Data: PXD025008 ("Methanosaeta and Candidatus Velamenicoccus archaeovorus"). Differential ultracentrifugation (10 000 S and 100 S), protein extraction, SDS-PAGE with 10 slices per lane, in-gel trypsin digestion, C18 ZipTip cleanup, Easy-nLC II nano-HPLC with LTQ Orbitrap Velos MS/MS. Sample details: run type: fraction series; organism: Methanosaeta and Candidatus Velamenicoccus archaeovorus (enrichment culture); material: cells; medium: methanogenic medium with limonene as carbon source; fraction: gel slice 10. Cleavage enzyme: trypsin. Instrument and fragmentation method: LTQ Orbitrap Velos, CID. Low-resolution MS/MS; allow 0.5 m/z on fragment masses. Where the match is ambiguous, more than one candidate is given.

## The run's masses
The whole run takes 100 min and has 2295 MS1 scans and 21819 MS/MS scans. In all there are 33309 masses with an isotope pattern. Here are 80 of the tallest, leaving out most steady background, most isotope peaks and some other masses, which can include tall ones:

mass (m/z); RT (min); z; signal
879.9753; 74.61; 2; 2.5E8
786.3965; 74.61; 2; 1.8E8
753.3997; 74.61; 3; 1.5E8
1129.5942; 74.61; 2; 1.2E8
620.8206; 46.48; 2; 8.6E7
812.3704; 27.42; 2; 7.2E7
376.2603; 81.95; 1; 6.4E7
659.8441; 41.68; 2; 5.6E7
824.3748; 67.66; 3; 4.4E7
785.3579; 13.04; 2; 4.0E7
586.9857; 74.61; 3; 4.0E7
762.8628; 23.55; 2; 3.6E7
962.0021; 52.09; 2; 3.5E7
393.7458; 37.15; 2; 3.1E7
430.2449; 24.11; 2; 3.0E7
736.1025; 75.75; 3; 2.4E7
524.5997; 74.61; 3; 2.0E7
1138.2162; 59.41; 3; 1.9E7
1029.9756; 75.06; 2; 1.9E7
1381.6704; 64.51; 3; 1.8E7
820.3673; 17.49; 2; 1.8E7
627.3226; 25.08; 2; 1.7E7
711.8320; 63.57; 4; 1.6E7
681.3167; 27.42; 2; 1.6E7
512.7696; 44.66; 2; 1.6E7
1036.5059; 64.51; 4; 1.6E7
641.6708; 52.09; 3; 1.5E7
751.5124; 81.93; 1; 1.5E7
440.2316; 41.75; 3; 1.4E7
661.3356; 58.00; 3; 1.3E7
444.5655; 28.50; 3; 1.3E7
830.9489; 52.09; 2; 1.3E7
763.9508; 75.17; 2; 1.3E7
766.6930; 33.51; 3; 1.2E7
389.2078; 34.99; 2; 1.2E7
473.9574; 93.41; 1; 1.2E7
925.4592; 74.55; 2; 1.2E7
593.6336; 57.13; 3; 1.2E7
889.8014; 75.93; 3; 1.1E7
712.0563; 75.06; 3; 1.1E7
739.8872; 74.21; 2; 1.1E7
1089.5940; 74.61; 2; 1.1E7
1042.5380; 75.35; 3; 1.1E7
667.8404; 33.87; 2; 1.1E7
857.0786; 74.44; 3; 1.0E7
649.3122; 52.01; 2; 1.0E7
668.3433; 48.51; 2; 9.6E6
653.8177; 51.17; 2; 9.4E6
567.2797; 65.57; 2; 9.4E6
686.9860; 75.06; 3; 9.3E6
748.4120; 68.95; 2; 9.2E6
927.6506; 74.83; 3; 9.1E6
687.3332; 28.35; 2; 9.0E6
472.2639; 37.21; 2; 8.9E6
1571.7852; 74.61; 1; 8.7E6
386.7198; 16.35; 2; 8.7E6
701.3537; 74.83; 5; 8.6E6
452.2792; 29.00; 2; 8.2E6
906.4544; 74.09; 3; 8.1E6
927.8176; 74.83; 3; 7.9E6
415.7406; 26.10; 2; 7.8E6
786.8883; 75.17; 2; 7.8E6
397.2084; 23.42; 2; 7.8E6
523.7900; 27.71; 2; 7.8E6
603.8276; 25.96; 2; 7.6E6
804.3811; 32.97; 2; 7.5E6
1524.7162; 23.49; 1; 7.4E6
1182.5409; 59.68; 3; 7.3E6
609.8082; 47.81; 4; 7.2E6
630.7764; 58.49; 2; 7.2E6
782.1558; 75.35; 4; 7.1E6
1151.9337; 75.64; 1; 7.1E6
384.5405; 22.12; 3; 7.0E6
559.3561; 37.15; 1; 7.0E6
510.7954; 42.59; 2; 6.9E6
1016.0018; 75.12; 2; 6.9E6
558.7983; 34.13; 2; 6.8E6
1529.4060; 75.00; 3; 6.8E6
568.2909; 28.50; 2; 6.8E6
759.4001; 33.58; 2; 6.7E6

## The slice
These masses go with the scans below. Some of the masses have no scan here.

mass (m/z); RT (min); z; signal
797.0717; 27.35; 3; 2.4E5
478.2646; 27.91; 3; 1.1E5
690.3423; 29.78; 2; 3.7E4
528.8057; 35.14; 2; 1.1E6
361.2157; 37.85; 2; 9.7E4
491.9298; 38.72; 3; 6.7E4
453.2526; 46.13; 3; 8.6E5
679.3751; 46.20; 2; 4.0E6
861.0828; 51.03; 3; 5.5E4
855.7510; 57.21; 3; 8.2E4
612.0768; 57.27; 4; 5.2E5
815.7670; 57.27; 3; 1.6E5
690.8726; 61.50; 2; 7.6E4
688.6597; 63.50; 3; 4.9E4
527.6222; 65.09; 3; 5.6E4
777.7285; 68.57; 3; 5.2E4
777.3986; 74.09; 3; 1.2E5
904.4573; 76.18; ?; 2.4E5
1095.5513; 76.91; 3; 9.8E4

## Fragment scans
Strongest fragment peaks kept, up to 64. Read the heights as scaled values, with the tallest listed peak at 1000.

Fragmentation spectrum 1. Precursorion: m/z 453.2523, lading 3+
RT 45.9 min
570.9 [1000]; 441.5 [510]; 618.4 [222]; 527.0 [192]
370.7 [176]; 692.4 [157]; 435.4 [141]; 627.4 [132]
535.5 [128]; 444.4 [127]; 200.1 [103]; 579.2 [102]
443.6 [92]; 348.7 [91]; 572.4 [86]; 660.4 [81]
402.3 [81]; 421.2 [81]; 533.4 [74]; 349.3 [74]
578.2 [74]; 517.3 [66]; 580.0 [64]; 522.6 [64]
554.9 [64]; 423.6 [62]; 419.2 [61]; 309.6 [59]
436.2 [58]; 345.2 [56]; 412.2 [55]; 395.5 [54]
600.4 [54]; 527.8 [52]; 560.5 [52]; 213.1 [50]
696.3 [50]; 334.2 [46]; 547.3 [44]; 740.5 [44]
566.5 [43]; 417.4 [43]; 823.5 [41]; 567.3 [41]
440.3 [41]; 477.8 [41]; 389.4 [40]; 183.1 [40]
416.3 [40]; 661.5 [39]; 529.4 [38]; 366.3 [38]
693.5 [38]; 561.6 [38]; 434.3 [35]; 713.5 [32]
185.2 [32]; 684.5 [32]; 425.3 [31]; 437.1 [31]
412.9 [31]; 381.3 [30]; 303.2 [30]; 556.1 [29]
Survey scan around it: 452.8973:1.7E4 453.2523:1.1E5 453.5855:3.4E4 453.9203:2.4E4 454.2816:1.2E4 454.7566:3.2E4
Candidates:
* AQAENLLTQTLR, 90%
Assigned peaks: 570.9 [y10-H2O++], 618.4 [y5+], 527.0 [b10-H2O++], 370.7 [b7++], 627.4 [b6+], 535.5 [y9-H2O++ or b10++], 200.1 [b2+], 421.2 [b8++], 517.3 [y4+], 740.5 [b7+], 389.4 [y3+], 366.3 [y6++]

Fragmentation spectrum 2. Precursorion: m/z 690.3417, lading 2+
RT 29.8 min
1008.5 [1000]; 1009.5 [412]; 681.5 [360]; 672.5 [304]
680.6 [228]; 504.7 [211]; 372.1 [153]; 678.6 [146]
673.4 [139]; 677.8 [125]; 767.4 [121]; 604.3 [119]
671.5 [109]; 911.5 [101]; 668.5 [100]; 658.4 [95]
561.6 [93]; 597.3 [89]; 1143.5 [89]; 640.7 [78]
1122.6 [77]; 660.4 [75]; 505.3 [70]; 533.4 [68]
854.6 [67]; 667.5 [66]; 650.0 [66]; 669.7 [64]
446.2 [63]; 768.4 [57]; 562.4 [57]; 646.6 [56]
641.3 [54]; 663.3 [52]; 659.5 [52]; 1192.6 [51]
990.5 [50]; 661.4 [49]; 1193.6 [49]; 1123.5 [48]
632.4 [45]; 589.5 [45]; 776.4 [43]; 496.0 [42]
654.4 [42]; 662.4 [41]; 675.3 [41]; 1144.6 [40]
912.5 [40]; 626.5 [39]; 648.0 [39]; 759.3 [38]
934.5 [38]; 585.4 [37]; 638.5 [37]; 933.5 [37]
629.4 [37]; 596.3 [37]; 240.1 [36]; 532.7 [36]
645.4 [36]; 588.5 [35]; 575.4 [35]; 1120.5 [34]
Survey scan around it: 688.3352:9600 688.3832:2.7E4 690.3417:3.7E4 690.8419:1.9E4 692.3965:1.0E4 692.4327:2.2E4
Candidates:
* VSANPGSYASGEIK, 99%
Assigned peaks: 1008.5 [y10+], 1009.5 [y10+ isotope], 681.5 [precursor-H2O++], 504.7 [y10++], 372.1 [b4+], 767.4 [y7+], 604.3 [y6+], 911.5 [y9+], 561.6 [y11++], 597.3 [y12++], 1122.6 [y11+], 533.4 [y5+], 446.2 [y4+], 768.4 [y7+ isotope], 990.5 [y10-H2O+], 1123.5 [y11+ isotope], 776.4 [b8+], 912.5 [y9+ isotope], 759.3 [b8-NH3+], 934.5 [b10+], 596.3 [b7-NH3+], 240.1 [b3-H2O+], 1120.5 [b12+]

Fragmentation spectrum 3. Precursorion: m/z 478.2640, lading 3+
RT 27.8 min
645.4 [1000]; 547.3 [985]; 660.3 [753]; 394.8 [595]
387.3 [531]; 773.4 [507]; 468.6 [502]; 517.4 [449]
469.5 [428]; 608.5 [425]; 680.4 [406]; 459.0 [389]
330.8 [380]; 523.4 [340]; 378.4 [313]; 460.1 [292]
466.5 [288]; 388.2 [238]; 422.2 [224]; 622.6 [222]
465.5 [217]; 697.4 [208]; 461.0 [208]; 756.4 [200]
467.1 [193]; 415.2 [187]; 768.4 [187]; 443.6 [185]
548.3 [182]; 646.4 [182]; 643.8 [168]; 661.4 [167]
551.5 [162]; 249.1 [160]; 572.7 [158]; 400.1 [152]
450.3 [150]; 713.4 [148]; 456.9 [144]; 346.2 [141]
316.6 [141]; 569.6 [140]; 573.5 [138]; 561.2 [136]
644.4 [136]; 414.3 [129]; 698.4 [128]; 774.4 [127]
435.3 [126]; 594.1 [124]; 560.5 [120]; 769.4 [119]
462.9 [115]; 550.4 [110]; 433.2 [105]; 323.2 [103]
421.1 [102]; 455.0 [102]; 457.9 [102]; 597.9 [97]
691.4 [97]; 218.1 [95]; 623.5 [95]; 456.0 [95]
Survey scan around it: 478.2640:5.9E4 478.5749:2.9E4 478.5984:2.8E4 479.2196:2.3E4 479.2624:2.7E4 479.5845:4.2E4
Candidates:
* KAAEFIQQEGIAK, 99%
Assigned peaks: 645.4 [y6+], 547.3 [b5+], 660.3 [b6+], 394.8 [b7++], 387.3 [y7++], 773.4 [y7+], 517.4 [y5+ or y9++], 608.5 [b11++], 459.0 [b8++], 330.8 [b6++], 523.4 [b9++], 388.2 [y4+], 548.3 [b5+ isotope], 646.4 [y6+ isotope], 661.4 [b6+ isotope], 774.4 [y7+ isotope], 323.2 [y6++], 218.1 [y2+]

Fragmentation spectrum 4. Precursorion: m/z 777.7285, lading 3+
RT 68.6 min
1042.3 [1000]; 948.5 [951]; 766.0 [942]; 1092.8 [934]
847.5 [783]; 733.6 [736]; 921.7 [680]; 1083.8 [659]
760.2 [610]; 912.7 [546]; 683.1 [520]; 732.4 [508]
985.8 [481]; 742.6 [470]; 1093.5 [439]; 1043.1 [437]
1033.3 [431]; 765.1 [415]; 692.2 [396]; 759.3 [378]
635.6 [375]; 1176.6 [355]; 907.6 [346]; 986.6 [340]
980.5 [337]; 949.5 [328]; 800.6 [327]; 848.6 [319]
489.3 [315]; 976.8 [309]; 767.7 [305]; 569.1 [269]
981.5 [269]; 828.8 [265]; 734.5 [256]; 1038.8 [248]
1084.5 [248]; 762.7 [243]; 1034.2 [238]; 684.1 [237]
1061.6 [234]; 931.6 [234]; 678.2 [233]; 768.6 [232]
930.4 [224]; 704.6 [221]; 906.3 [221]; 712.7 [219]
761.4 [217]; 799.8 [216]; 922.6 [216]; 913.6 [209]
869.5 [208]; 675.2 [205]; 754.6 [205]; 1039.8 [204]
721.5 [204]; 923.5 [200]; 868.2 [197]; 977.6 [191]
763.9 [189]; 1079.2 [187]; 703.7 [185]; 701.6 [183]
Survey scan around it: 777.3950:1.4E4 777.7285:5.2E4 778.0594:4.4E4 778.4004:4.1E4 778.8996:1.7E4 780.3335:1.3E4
Candidates:
* VHGGLGTVN[Deamidated]ATFDLTDGWQLTK, 55%
* VHGGLGTVNATFDLTDGWQLTK selected as M+1, 35%
Deamidation and a 13C precursor both add about 1 Da.
Assigned peaks (best match): 948.5 [y8+], 847.5 [y7+], 732.4 [y6+], 985.8 [b19++], 1176.6 [y10+], 949.5 [y8+ isotope], 800.6 [b16++], 848.6 [y7+ isotope], 489.3 [y4+], 828.8 [b17++], 1061.6 [y9+], 930.4 [y8-H2O+], 721.5 [b8+]

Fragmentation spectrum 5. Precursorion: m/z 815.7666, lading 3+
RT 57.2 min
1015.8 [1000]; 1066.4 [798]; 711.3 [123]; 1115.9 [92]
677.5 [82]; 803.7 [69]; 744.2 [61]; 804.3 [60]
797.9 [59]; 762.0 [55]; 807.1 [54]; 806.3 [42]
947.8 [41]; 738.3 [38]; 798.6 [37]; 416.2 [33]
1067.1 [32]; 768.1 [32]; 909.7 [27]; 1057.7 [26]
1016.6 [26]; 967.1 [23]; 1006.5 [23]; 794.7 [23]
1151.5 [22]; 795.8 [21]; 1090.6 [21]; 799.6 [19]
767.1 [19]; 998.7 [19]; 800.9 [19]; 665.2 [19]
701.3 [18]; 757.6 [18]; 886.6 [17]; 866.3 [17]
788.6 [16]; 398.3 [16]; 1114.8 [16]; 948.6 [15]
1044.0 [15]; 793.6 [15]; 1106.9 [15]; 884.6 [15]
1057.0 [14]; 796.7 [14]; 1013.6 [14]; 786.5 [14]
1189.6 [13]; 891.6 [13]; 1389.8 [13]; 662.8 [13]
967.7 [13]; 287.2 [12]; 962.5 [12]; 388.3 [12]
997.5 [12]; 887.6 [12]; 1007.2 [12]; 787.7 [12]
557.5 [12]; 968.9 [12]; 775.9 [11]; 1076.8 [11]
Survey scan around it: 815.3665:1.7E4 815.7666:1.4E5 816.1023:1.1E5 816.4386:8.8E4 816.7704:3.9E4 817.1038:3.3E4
Candidates:
* GSAVTPDNLFDEGLIKDKEGLVK, 99%
Assigned peaks: 1015.8 [y18++ or b19++], 1066.4 [y19++], 711.3 [y19+++], 1115.9 [y20++], 677.5 [y18+++ or b19+++], 744.2 [y20+++], 768.1 [y21+++], 909.7 [y16++], 967.1 [y17++], 1151.5 [y21++]

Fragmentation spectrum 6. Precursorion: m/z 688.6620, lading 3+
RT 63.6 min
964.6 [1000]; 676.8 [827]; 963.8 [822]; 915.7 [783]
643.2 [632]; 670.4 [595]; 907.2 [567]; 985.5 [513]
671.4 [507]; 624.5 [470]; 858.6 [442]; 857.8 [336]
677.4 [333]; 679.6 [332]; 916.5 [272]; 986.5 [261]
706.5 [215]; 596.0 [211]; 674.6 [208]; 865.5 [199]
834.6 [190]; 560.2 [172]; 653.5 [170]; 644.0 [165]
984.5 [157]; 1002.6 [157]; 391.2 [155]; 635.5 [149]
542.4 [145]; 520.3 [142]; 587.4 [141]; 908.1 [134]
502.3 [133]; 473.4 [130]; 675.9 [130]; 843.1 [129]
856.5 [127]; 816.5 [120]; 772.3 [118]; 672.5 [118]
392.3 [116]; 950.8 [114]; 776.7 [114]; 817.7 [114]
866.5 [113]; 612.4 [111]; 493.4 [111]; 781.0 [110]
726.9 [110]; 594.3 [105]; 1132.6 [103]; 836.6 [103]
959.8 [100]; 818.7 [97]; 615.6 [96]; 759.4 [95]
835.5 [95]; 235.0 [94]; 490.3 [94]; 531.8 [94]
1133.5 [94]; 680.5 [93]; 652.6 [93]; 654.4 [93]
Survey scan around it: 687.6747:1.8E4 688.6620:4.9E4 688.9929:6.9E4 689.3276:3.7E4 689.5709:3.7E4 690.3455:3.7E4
Candidates:
* HPDYVFDQVEQADKTGSK, 99%
Assigned peaks: 963.8 [y17++ or y9+], 915.7 [y16++], 643.2 [y17+++], 985.5 [b8-NH3+], 857.8 [y15++], 986.5 [b8-NH3+ isotope], 706.5 [y7+], 596.0 [y11++], 834.6 [y8+], 653.5 [y12++], 984.5 [b8-H2O+], 1002.6 [b8+], 635.5 [y6+], 520.3 [y5+], 856.5 [b7-H2O+], 816.5 [y8-H2O+], 950.8 [b17-H2O++], 776.7 [y14++], 612.4 [b5+], 726.9 [y13++], 594.3 [b5-H2O+], 959.8 [b17++], 759.4 [b6+], 835.5 [y8+ isotope], 235.0 [b2+], 531.8 [y10++]

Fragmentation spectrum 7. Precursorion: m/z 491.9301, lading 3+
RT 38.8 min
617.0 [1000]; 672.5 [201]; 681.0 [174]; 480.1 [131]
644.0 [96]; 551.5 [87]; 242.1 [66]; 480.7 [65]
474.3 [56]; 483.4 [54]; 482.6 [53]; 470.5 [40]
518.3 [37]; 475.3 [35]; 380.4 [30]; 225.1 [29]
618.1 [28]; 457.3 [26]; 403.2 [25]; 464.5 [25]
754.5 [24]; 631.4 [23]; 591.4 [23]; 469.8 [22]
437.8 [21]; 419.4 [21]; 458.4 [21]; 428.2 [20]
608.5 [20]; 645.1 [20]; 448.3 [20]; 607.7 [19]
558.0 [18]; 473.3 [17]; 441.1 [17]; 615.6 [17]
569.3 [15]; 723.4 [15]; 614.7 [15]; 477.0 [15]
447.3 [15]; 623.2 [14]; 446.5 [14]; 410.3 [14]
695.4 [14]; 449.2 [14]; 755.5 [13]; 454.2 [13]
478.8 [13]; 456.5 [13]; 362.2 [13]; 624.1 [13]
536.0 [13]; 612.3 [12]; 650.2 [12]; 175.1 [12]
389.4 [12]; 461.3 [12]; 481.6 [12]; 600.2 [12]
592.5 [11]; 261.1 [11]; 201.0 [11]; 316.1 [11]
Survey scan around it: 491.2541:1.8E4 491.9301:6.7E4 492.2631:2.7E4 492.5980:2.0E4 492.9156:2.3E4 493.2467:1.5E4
Candidates:
* LQMNIDKLDGQAK, 99%
Assigned peaks: 617.0 [y11++], 681.0 [y12++], 551.5 [y10++], 242.1 [b2+], 518.3 [y5+], 380.4 [y7++], 225.1 [b2-NH3+], 403.2 [y4+], 631.4 [y6+], 437.8 [y8++]

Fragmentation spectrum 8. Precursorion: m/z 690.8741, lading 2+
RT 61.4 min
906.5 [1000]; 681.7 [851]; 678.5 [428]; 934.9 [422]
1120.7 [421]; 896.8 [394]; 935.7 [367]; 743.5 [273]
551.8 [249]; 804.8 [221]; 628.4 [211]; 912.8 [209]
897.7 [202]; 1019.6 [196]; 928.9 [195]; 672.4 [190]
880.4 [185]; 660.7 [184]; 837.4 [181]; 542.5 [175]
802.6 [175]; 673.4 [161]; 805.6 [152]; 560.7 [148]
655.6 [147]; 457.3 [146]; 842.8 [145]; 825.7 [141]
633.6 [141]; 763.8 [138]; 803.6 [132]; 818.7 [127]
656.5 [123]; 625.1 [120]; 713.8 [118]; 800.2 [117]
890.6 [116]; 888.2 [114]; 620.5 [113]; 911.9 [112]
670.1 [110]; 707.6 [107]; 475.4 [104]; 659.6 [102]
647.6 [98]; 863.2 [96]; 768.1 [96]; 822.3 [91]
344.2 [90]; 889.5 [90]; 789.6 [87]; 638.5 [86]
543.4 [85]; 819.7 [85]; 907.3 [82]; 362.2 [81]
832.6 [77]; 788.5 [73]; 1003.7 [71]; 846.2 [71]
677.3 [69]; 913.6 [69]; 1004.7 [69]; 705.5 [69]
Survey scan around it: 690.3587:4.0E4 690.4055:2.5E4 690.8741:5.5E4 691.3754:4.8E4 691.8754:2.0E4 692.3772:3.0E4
Candidates: no reliable match

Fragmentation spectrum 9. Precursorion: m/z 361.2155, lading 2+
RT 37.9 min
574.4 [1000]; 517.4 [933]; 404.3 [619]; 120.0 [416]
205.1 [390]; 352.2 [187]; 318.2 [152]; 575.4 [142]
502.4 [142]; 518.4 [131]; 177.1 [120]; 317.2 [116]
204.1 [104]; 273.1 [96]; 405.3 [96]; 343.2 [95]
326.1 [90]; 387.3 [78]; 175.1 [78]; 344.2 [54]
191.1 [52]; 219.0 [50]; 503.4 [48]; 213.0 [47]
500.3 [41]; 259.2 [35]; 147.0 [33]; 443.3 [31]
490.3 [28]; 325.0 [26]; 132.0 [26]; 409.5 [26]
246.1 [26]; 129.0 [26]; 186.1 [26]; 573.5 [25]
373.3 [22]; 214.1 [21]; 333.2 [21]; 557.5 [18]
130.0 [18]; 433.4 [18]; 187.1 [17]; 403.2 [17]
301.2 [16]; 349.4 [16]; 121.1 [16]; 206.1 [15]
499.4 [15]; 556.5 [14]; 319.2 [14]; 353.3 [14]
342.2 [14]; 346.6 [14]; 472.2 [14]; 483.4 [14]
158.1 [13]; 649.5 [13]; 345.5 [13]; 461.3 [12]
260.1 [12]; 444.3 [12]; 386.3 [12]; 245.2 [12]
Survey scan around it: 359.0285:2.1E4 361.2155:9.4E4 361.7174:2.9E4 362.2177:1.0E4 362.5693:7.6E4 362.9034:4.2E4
Candidates:
* FGLSIGK, 99%
Assigned peaks: 574.4 [y6+], 517.4 [y5+], 404.3 [y4+], 205.1 [b2+], 352.2 [precursor-H2O++], 318.2 [b3+], 575.4 [b6+], 177.1 [a2+], 317.2 [y3+], 204.1 [y2+], 405.3 [b4+], 259.2 [y5++], 147.0 [y1+], 490.3 [a5+], 129.0 [y1-H2O+], 186.1 [y2-H2O+]

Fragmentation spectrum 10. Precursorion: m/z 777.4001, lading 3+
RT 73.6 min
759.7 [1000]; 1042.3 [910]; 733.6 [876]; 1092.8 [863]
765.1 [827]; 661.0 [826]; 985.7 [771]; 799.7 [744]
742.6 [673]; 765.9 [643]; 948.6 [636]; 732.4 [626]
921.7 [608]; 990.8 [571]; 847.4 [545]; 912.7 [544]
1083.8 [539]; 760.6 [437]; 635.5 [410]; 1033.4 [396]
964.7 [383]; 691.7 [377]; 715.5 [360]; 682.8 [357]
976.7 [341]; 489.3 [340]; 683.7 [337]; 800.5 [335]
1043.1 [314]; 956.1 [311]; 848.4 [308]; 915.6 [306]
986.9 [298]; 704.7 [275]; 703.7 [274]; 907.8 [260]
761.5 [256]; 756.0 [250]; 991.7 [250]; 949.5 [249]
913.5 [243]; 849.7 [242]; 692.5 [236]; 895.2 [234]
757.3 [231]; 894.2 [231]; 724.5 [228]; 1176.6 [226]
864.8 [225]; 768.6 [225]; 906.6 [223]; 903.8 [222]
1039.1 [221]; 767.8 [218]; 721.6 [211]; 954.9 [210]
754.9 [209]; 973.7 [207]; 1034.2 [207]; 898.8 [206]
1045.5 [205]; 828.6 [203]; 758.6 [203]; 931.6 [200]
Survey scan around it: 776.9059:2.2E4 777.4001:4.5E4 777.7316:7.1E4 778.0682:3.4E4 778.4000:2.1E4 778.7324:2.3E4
Candidates:
* VHGGLGTVNATFDLTDGWQLTK, 99%
Assigned peaks: 1042.3 [b20++], 1092.8 [b21++], 985.7 [b19++], 742.6 [b15++], 948.6 [y8+], 732.4 [y6+], 921.7 [b18++], 990.8 [y18++], 847.4 [y7+], 635.5 [b13++], 489.3 [y4+], 848.4 [y7+ isotope], 949.5 [y8+ isotope], 1176.6 [y10+], 906.6 [b10+], 721.6 [b8+], 828.6 [b17++]

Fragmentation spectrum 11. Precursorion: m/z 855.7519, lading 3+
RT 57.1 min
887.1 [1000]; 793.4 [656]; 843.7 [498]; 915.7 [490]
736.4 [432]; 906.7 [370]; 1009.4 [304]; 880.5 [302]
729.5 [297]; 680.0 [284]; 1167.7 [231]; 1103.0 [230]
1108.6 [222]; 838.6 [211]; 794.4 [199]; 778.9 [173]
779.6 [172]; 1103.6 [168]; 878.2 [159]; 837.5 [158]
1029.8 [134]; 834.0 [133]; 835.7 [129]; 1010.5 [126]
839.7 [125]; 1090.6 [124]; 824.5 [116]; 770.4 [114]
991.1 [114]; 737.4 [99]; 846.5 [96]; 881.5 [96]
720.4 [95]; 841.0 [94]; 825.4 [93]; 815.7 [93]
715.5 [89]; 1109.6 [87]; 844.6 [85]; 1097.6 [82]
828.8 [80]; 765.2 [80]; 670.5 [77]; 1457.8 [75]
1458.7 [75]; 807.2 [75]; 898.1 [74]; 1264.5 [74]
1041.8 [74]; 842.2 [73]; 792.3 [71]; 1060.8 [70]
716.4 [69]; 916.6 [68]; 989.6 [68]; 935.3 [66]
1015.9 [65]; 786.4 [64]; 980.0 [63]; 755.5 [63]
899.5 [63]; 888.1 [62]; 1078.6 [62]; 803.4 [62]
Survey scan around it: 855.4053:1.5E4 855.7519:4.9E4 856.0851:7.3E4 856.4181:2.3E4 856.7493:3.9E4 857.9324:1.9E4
Candidates:
* VVDRFVADAQEAGVVESGPMFEGR, 90%
Assigned peaks: 887.1 [b17++], 793.4 [y7+], 843.7 [b16++], 915.7 [b18++], 736.4 [y6+], 906.7 [b18-H2O++], 1009.4 [y9+], 880.5 [y8+], 729.5 [b14++], 680.0 [b13++], 1167.7 [b22++], 1103.0 [b21++], 1108.6 [y10+], 794.4 [y7+ isotope], 778.9 [b15++], 878.2 [b17-H2O++], 1029.8 [b20++], 1010.5 [y9+ isotope], 1090.6 [y10-H2O+], 737.4 [y6+ isotope], 881.5 [y8+ isotope], 720.4 [b14-H2O++], 1109.6 [y10+ isotope], 1457.8 [b14+], 1458.7 [b14+ isotope]

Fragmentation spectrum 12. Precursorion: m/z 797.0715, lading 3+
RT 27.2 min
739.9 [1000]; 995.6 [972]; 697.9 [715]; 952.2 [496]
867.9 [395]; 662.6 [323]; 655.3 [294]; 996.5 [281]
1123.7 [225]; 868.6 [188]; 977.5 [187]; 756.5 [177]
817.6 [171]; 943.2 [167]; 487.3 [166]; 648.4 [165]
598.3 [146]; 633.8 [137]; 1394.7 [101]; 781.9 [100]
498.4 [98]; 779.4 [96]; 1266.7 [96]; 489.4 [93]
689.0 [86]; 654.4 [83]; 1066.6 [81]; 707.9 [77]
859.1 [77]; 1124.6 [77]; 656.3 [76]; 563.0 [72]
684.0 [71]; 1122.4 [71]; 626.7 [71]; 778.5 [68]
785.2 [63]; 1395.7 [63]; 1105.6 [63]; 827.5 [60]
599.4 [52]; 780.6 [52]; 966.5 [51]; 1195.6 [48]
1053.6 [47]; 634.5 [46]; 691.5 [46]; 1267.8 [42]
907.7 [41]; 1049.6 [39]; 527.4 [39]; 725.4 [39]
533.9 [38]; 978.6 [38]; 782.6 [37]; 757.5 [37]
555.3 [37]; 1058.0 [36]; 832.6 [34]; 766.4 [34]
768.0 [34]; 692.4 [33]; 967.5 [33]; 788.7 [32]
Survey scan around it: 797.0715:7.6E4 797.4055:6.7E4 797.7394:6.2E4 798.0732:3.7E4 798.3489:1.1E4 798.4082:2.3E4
Candidates:
* AAEKPAEEGAVAAAGAPAATPAPDQK, 99%
Assigned peaks: 995.6 [y10+], 697.9 [b16++], 952.2 [b22++], 867.9 [b20++], 662.6 [b15++], 655.3 [y6+], 996.5 [y10+ isotope], 1123.7 [y12+], 977.5 [y10-H2O+], 756.5 [y7+], 817.6 [b19++], 943.2 [b22-H2O++], 487.3 [y4+], 1394.7 [b16+], 781.9 [b18++], 498.4 [y10++], 1266.7 [b14+], 689.0 [b16-H2O++], 1066.6 [y11+], 656.3 [y6+ isotope], 1395.7 [b16+ isotope], 1105.6 [y12-H2O+], 827.5 [y8+], 1195.6 [b13+], 1053.6 [b11+], 1267.8 [b14+ isotope], 527.4 [b11++], 533.9 [y11++], 757.5 [y7+ isotope], 1058.0 [b24++]

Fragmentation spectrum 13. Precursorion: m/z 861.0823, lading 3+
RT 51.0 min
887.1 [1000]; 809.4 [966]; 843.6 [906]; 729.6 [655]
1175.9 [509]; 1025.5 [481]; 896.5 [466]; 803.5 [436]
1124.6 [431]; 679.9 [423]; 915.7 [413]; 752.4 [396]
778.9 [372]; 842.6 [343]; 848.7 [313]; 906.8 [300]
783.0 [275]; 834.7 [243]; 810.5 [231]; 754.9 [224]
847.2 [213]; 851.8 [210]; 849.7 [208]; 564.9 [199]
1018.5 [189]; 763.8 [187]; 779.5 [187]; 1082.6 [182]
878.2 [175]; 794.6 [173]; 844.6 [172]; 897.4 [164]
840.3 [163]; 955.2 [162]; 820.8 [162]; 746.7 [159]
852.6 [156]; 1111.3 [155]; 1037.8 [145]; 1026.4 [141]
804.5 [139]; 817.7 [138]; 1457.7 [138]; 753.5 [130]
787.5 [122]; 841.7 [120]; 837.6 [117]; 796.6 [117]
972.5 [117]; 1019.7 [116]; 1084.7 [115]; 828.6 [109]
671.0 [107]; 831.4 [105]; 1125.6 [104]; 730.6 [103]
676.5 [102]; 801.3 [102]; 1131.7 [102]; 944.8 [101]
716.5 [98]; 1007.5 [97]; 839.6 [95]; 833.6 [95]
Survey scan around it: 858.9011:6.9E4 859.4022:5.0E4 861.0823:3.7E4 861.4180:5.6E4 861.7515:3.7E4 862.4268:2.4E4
Against scan 11, the neutral mass is about 15.99 Da heavier. Recurring here: that scan's b13++, b14+, b14++, b15++, b16++, b17++ and b18++. Moved by the same mass, divided by the ion's charge: scan 11's b20++ to 1037.8, b21++ to 1111.3, b22++ to 1175.9, y6+ to 752.4, y7+ to 809.4.
Candidates:
* VVDRFVADAQEAGVVESGPM[Oxidation]FEGR, 99%
Assigned peaks: 887.1 [b17++], 809.4 [y7+], 843.6 [b16++], 729.6 [b14++], 1175.9 [b22++], 1025.5 [y9+], 896.5 [y8+], 1124.6 [y10+], 679.9 [b13++], 915.7 [b18++], 752.4 [y6+], 778.9 [b15++], 810.5 [y7+ isotope], 878.2 [b17-H2O++], 897.4 [y8+ isotope], 955.2 [b19-H2O++], 1111.3 [b21++], 1037.8 [b20++], 1026.4 [y9+ isotope], 1457.7 [b14+], 753.5 [y6+ isotope], 787.5 [b7+], 671.0 [b13-H2O++], 1125.6 [y10+ isotope], 676.5 [y13++], 716.5 [b6+]

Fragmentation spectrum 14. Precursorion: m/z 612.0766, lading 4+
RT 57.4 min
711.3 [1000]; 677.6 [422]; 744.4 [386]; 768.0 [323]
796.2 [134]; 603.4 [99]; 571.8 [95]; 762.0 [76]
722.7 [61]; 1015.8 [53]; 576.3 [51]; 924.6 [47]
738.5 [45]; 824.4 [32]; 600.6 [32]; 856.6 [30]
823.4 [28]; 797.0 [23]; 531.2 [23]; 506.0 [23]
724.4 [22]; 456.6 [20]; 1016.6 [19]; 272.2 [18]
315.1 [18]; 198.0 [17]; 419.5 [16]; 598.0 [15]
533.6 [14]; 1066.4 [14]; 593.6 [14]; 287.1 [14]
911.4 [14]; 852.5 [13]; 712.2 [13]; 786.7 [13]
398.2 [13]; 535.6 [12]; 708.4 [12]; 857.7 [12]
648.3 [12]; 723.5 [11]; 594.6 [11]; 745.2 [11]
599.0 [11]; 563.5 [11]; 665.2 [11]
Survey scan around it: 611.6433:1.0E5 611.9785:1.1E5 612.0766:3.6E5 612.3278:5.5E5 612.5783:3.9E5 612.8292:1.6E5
The same neutral mass as scan 5, at another charge and at about the same time. Recurring here: that scan's y19+++, y20+++ and y21+++.
Candidates:
* GSAVTPDNLFDEGLIKDKEGLVK, 99%
Assigned peaks: 711.3 [y19+++], 677.6 [y18+++ or b19+++], 744.4 [y20+++], 768.0 [y21+++], 796.2 [y14++], 571.8 [y10++], 722.7 [y13++], 600.6 [y11++], 531.2 [y14+++], 724.4 [b8-H2O+]

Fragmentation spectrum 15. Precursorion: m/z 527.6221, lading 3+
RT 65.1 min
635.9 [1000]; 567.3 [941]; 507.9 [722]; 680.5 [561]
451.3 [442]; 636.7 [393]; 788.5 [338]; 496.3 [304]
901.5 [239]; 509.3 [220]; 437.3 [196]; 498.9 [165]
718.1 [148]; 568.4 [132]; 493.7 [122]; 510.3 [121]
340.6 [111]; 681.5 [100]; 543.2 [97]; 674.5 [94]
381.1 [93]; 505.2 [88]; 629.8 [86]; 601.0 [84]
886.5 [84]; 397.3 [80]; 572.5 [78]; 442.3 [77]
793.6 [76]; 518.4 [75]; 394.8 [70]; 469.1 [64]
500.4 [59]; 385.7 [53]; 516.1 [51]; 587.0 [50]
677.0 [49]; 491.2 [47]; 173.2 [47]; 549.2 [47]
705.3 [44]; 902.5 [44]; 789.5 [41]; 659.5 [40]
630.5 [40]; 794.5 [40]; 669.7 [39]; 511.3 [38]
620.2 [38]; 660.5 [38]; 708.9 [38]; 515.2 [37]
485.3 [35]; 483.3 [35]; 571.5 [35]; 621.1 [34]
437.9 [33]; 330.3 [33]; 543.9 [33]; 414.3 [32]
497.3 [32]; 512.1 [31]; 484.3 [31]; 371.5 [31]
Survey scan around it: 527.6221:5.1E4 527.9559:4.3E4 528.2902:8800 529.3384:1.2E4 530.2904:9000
Candidates:
* KVSGSISEILADFSK, 99%
Assigned peaks: 567.3 [y5+], 507.9 [b10++], 680.5 [y6+], 451.3 [b9++], 788.5 [b8+], 496.3 [y4+], 901.5 [b9+], 498.9 [b10-H2O++], 718.1 [b14++ or y14-H2O++], 568.4 [y5+ isotope], 340.6 [y6++], 681.5 [y6+ isotope], 543.2 [b11++], 674.5 [b13++], 505.2 [y9++], 601.0 [b12++], 397.3 [y7++], 572.5 [b6+], 793.6 [y7+], 394.8 [b8++], 902.5 [b9+ isotope], 789.5 [b8+ isotope], 659.5 [b7+], 794.5 [y7+ isotope], 330.3 [b7++], 497.3 [y4+ isotope]

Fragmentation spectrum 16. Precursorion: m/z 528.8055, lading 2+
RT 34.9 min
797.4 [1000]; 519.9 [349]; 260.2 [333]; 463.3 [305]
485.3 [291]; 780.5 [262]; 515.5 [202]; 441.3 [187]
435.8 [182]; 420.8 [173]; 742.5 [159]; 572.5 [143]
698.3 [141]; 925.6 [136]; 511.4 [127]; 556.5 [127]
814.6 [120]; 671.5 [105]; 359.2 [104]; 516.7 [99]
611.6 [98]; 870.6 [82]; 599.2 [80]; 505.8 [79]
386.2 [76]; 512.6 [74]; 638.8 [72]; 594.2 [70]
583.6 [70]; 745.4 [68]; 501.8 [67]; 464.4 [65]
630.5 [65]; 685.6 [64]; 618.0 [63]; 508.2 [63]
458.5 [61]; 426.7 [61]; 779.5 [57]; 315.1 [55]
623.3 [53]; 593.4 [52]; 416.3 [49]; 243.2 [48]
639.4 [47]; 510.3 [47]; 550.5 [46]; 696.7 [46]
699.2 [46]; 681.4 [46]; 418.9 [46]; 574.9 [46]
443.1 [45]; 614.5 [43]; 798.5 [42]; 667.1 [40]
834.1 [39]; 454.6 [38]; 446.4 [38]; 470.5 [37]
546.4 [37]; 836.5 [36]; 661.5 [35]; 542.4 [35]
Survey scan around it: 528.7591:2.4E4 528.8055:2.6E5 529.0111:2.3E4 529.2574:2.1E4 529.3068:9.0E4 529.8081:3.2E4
Candidates:
* GEQAVNVVKL, 99%
Assigned peaks: 797.4 [b8+], 519.9 [precursor-H2O++], 260.2 [y2+], 463.3 [b9++], 485.3 [b5+], 780.5 [b8-NH3+], 441.3 [y4-NH3+], 435.8 [y8++], 742.5 [y7+], 572.5 [y5+], 698.3 [b7+], 925.6 [b9+], 671.5 [y6+], 359.2 [y3+], 870.6 [y8+], 386.2 [b4+], 458.5 [y4+], 779.5 [b8-H2O+], 315.1 [b3+], 243.2 [y2-NH3+], 699.2 [b7+ isotope], 681.4 [b7-NH3+], 798.5 [b8+ isotope]

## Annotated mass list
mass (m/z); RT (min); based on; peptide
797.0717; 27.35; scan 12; AAEKPAEEGAVAAAGAPAATPAPDQK
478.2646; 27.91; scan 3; KAAEFIQQEGIAK
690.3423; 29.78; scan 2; VSANPGSYASGEIK
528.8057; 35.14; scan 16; GEQAVNVVKL
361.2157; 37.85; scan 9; FGLSIGK
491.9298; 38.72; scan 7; LQMNIDKLDGQAK
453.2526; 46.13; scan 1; AQAENLLTQTLR
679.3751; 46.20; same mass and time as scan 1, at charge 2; AQAENLLTQTLR
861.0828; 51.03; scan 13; VVDRFVADAQEAGVVESGPM[Oxidation]FEGR
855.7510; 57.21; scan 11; VVDRFVADAQEAGVVESGPMFEGR
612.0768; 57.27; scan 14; GSAVTPDNLFDEGLIKDKEGLVK
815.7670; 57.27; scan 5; GSAVTPDNLFDEGLIKDKEGLVK
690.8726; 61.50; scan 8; not assigned
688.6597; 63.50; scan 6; HPDYVFDQVEQADKTGSK
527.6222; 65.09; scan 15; KVSGSISEILADFSK
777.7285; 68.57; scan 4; VHGGLGTVN[Deamidated]ATFDLTDGWQLTK (uncertain)
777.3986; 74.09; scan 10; VHGGLGTVNATFDLTDGWQLTK
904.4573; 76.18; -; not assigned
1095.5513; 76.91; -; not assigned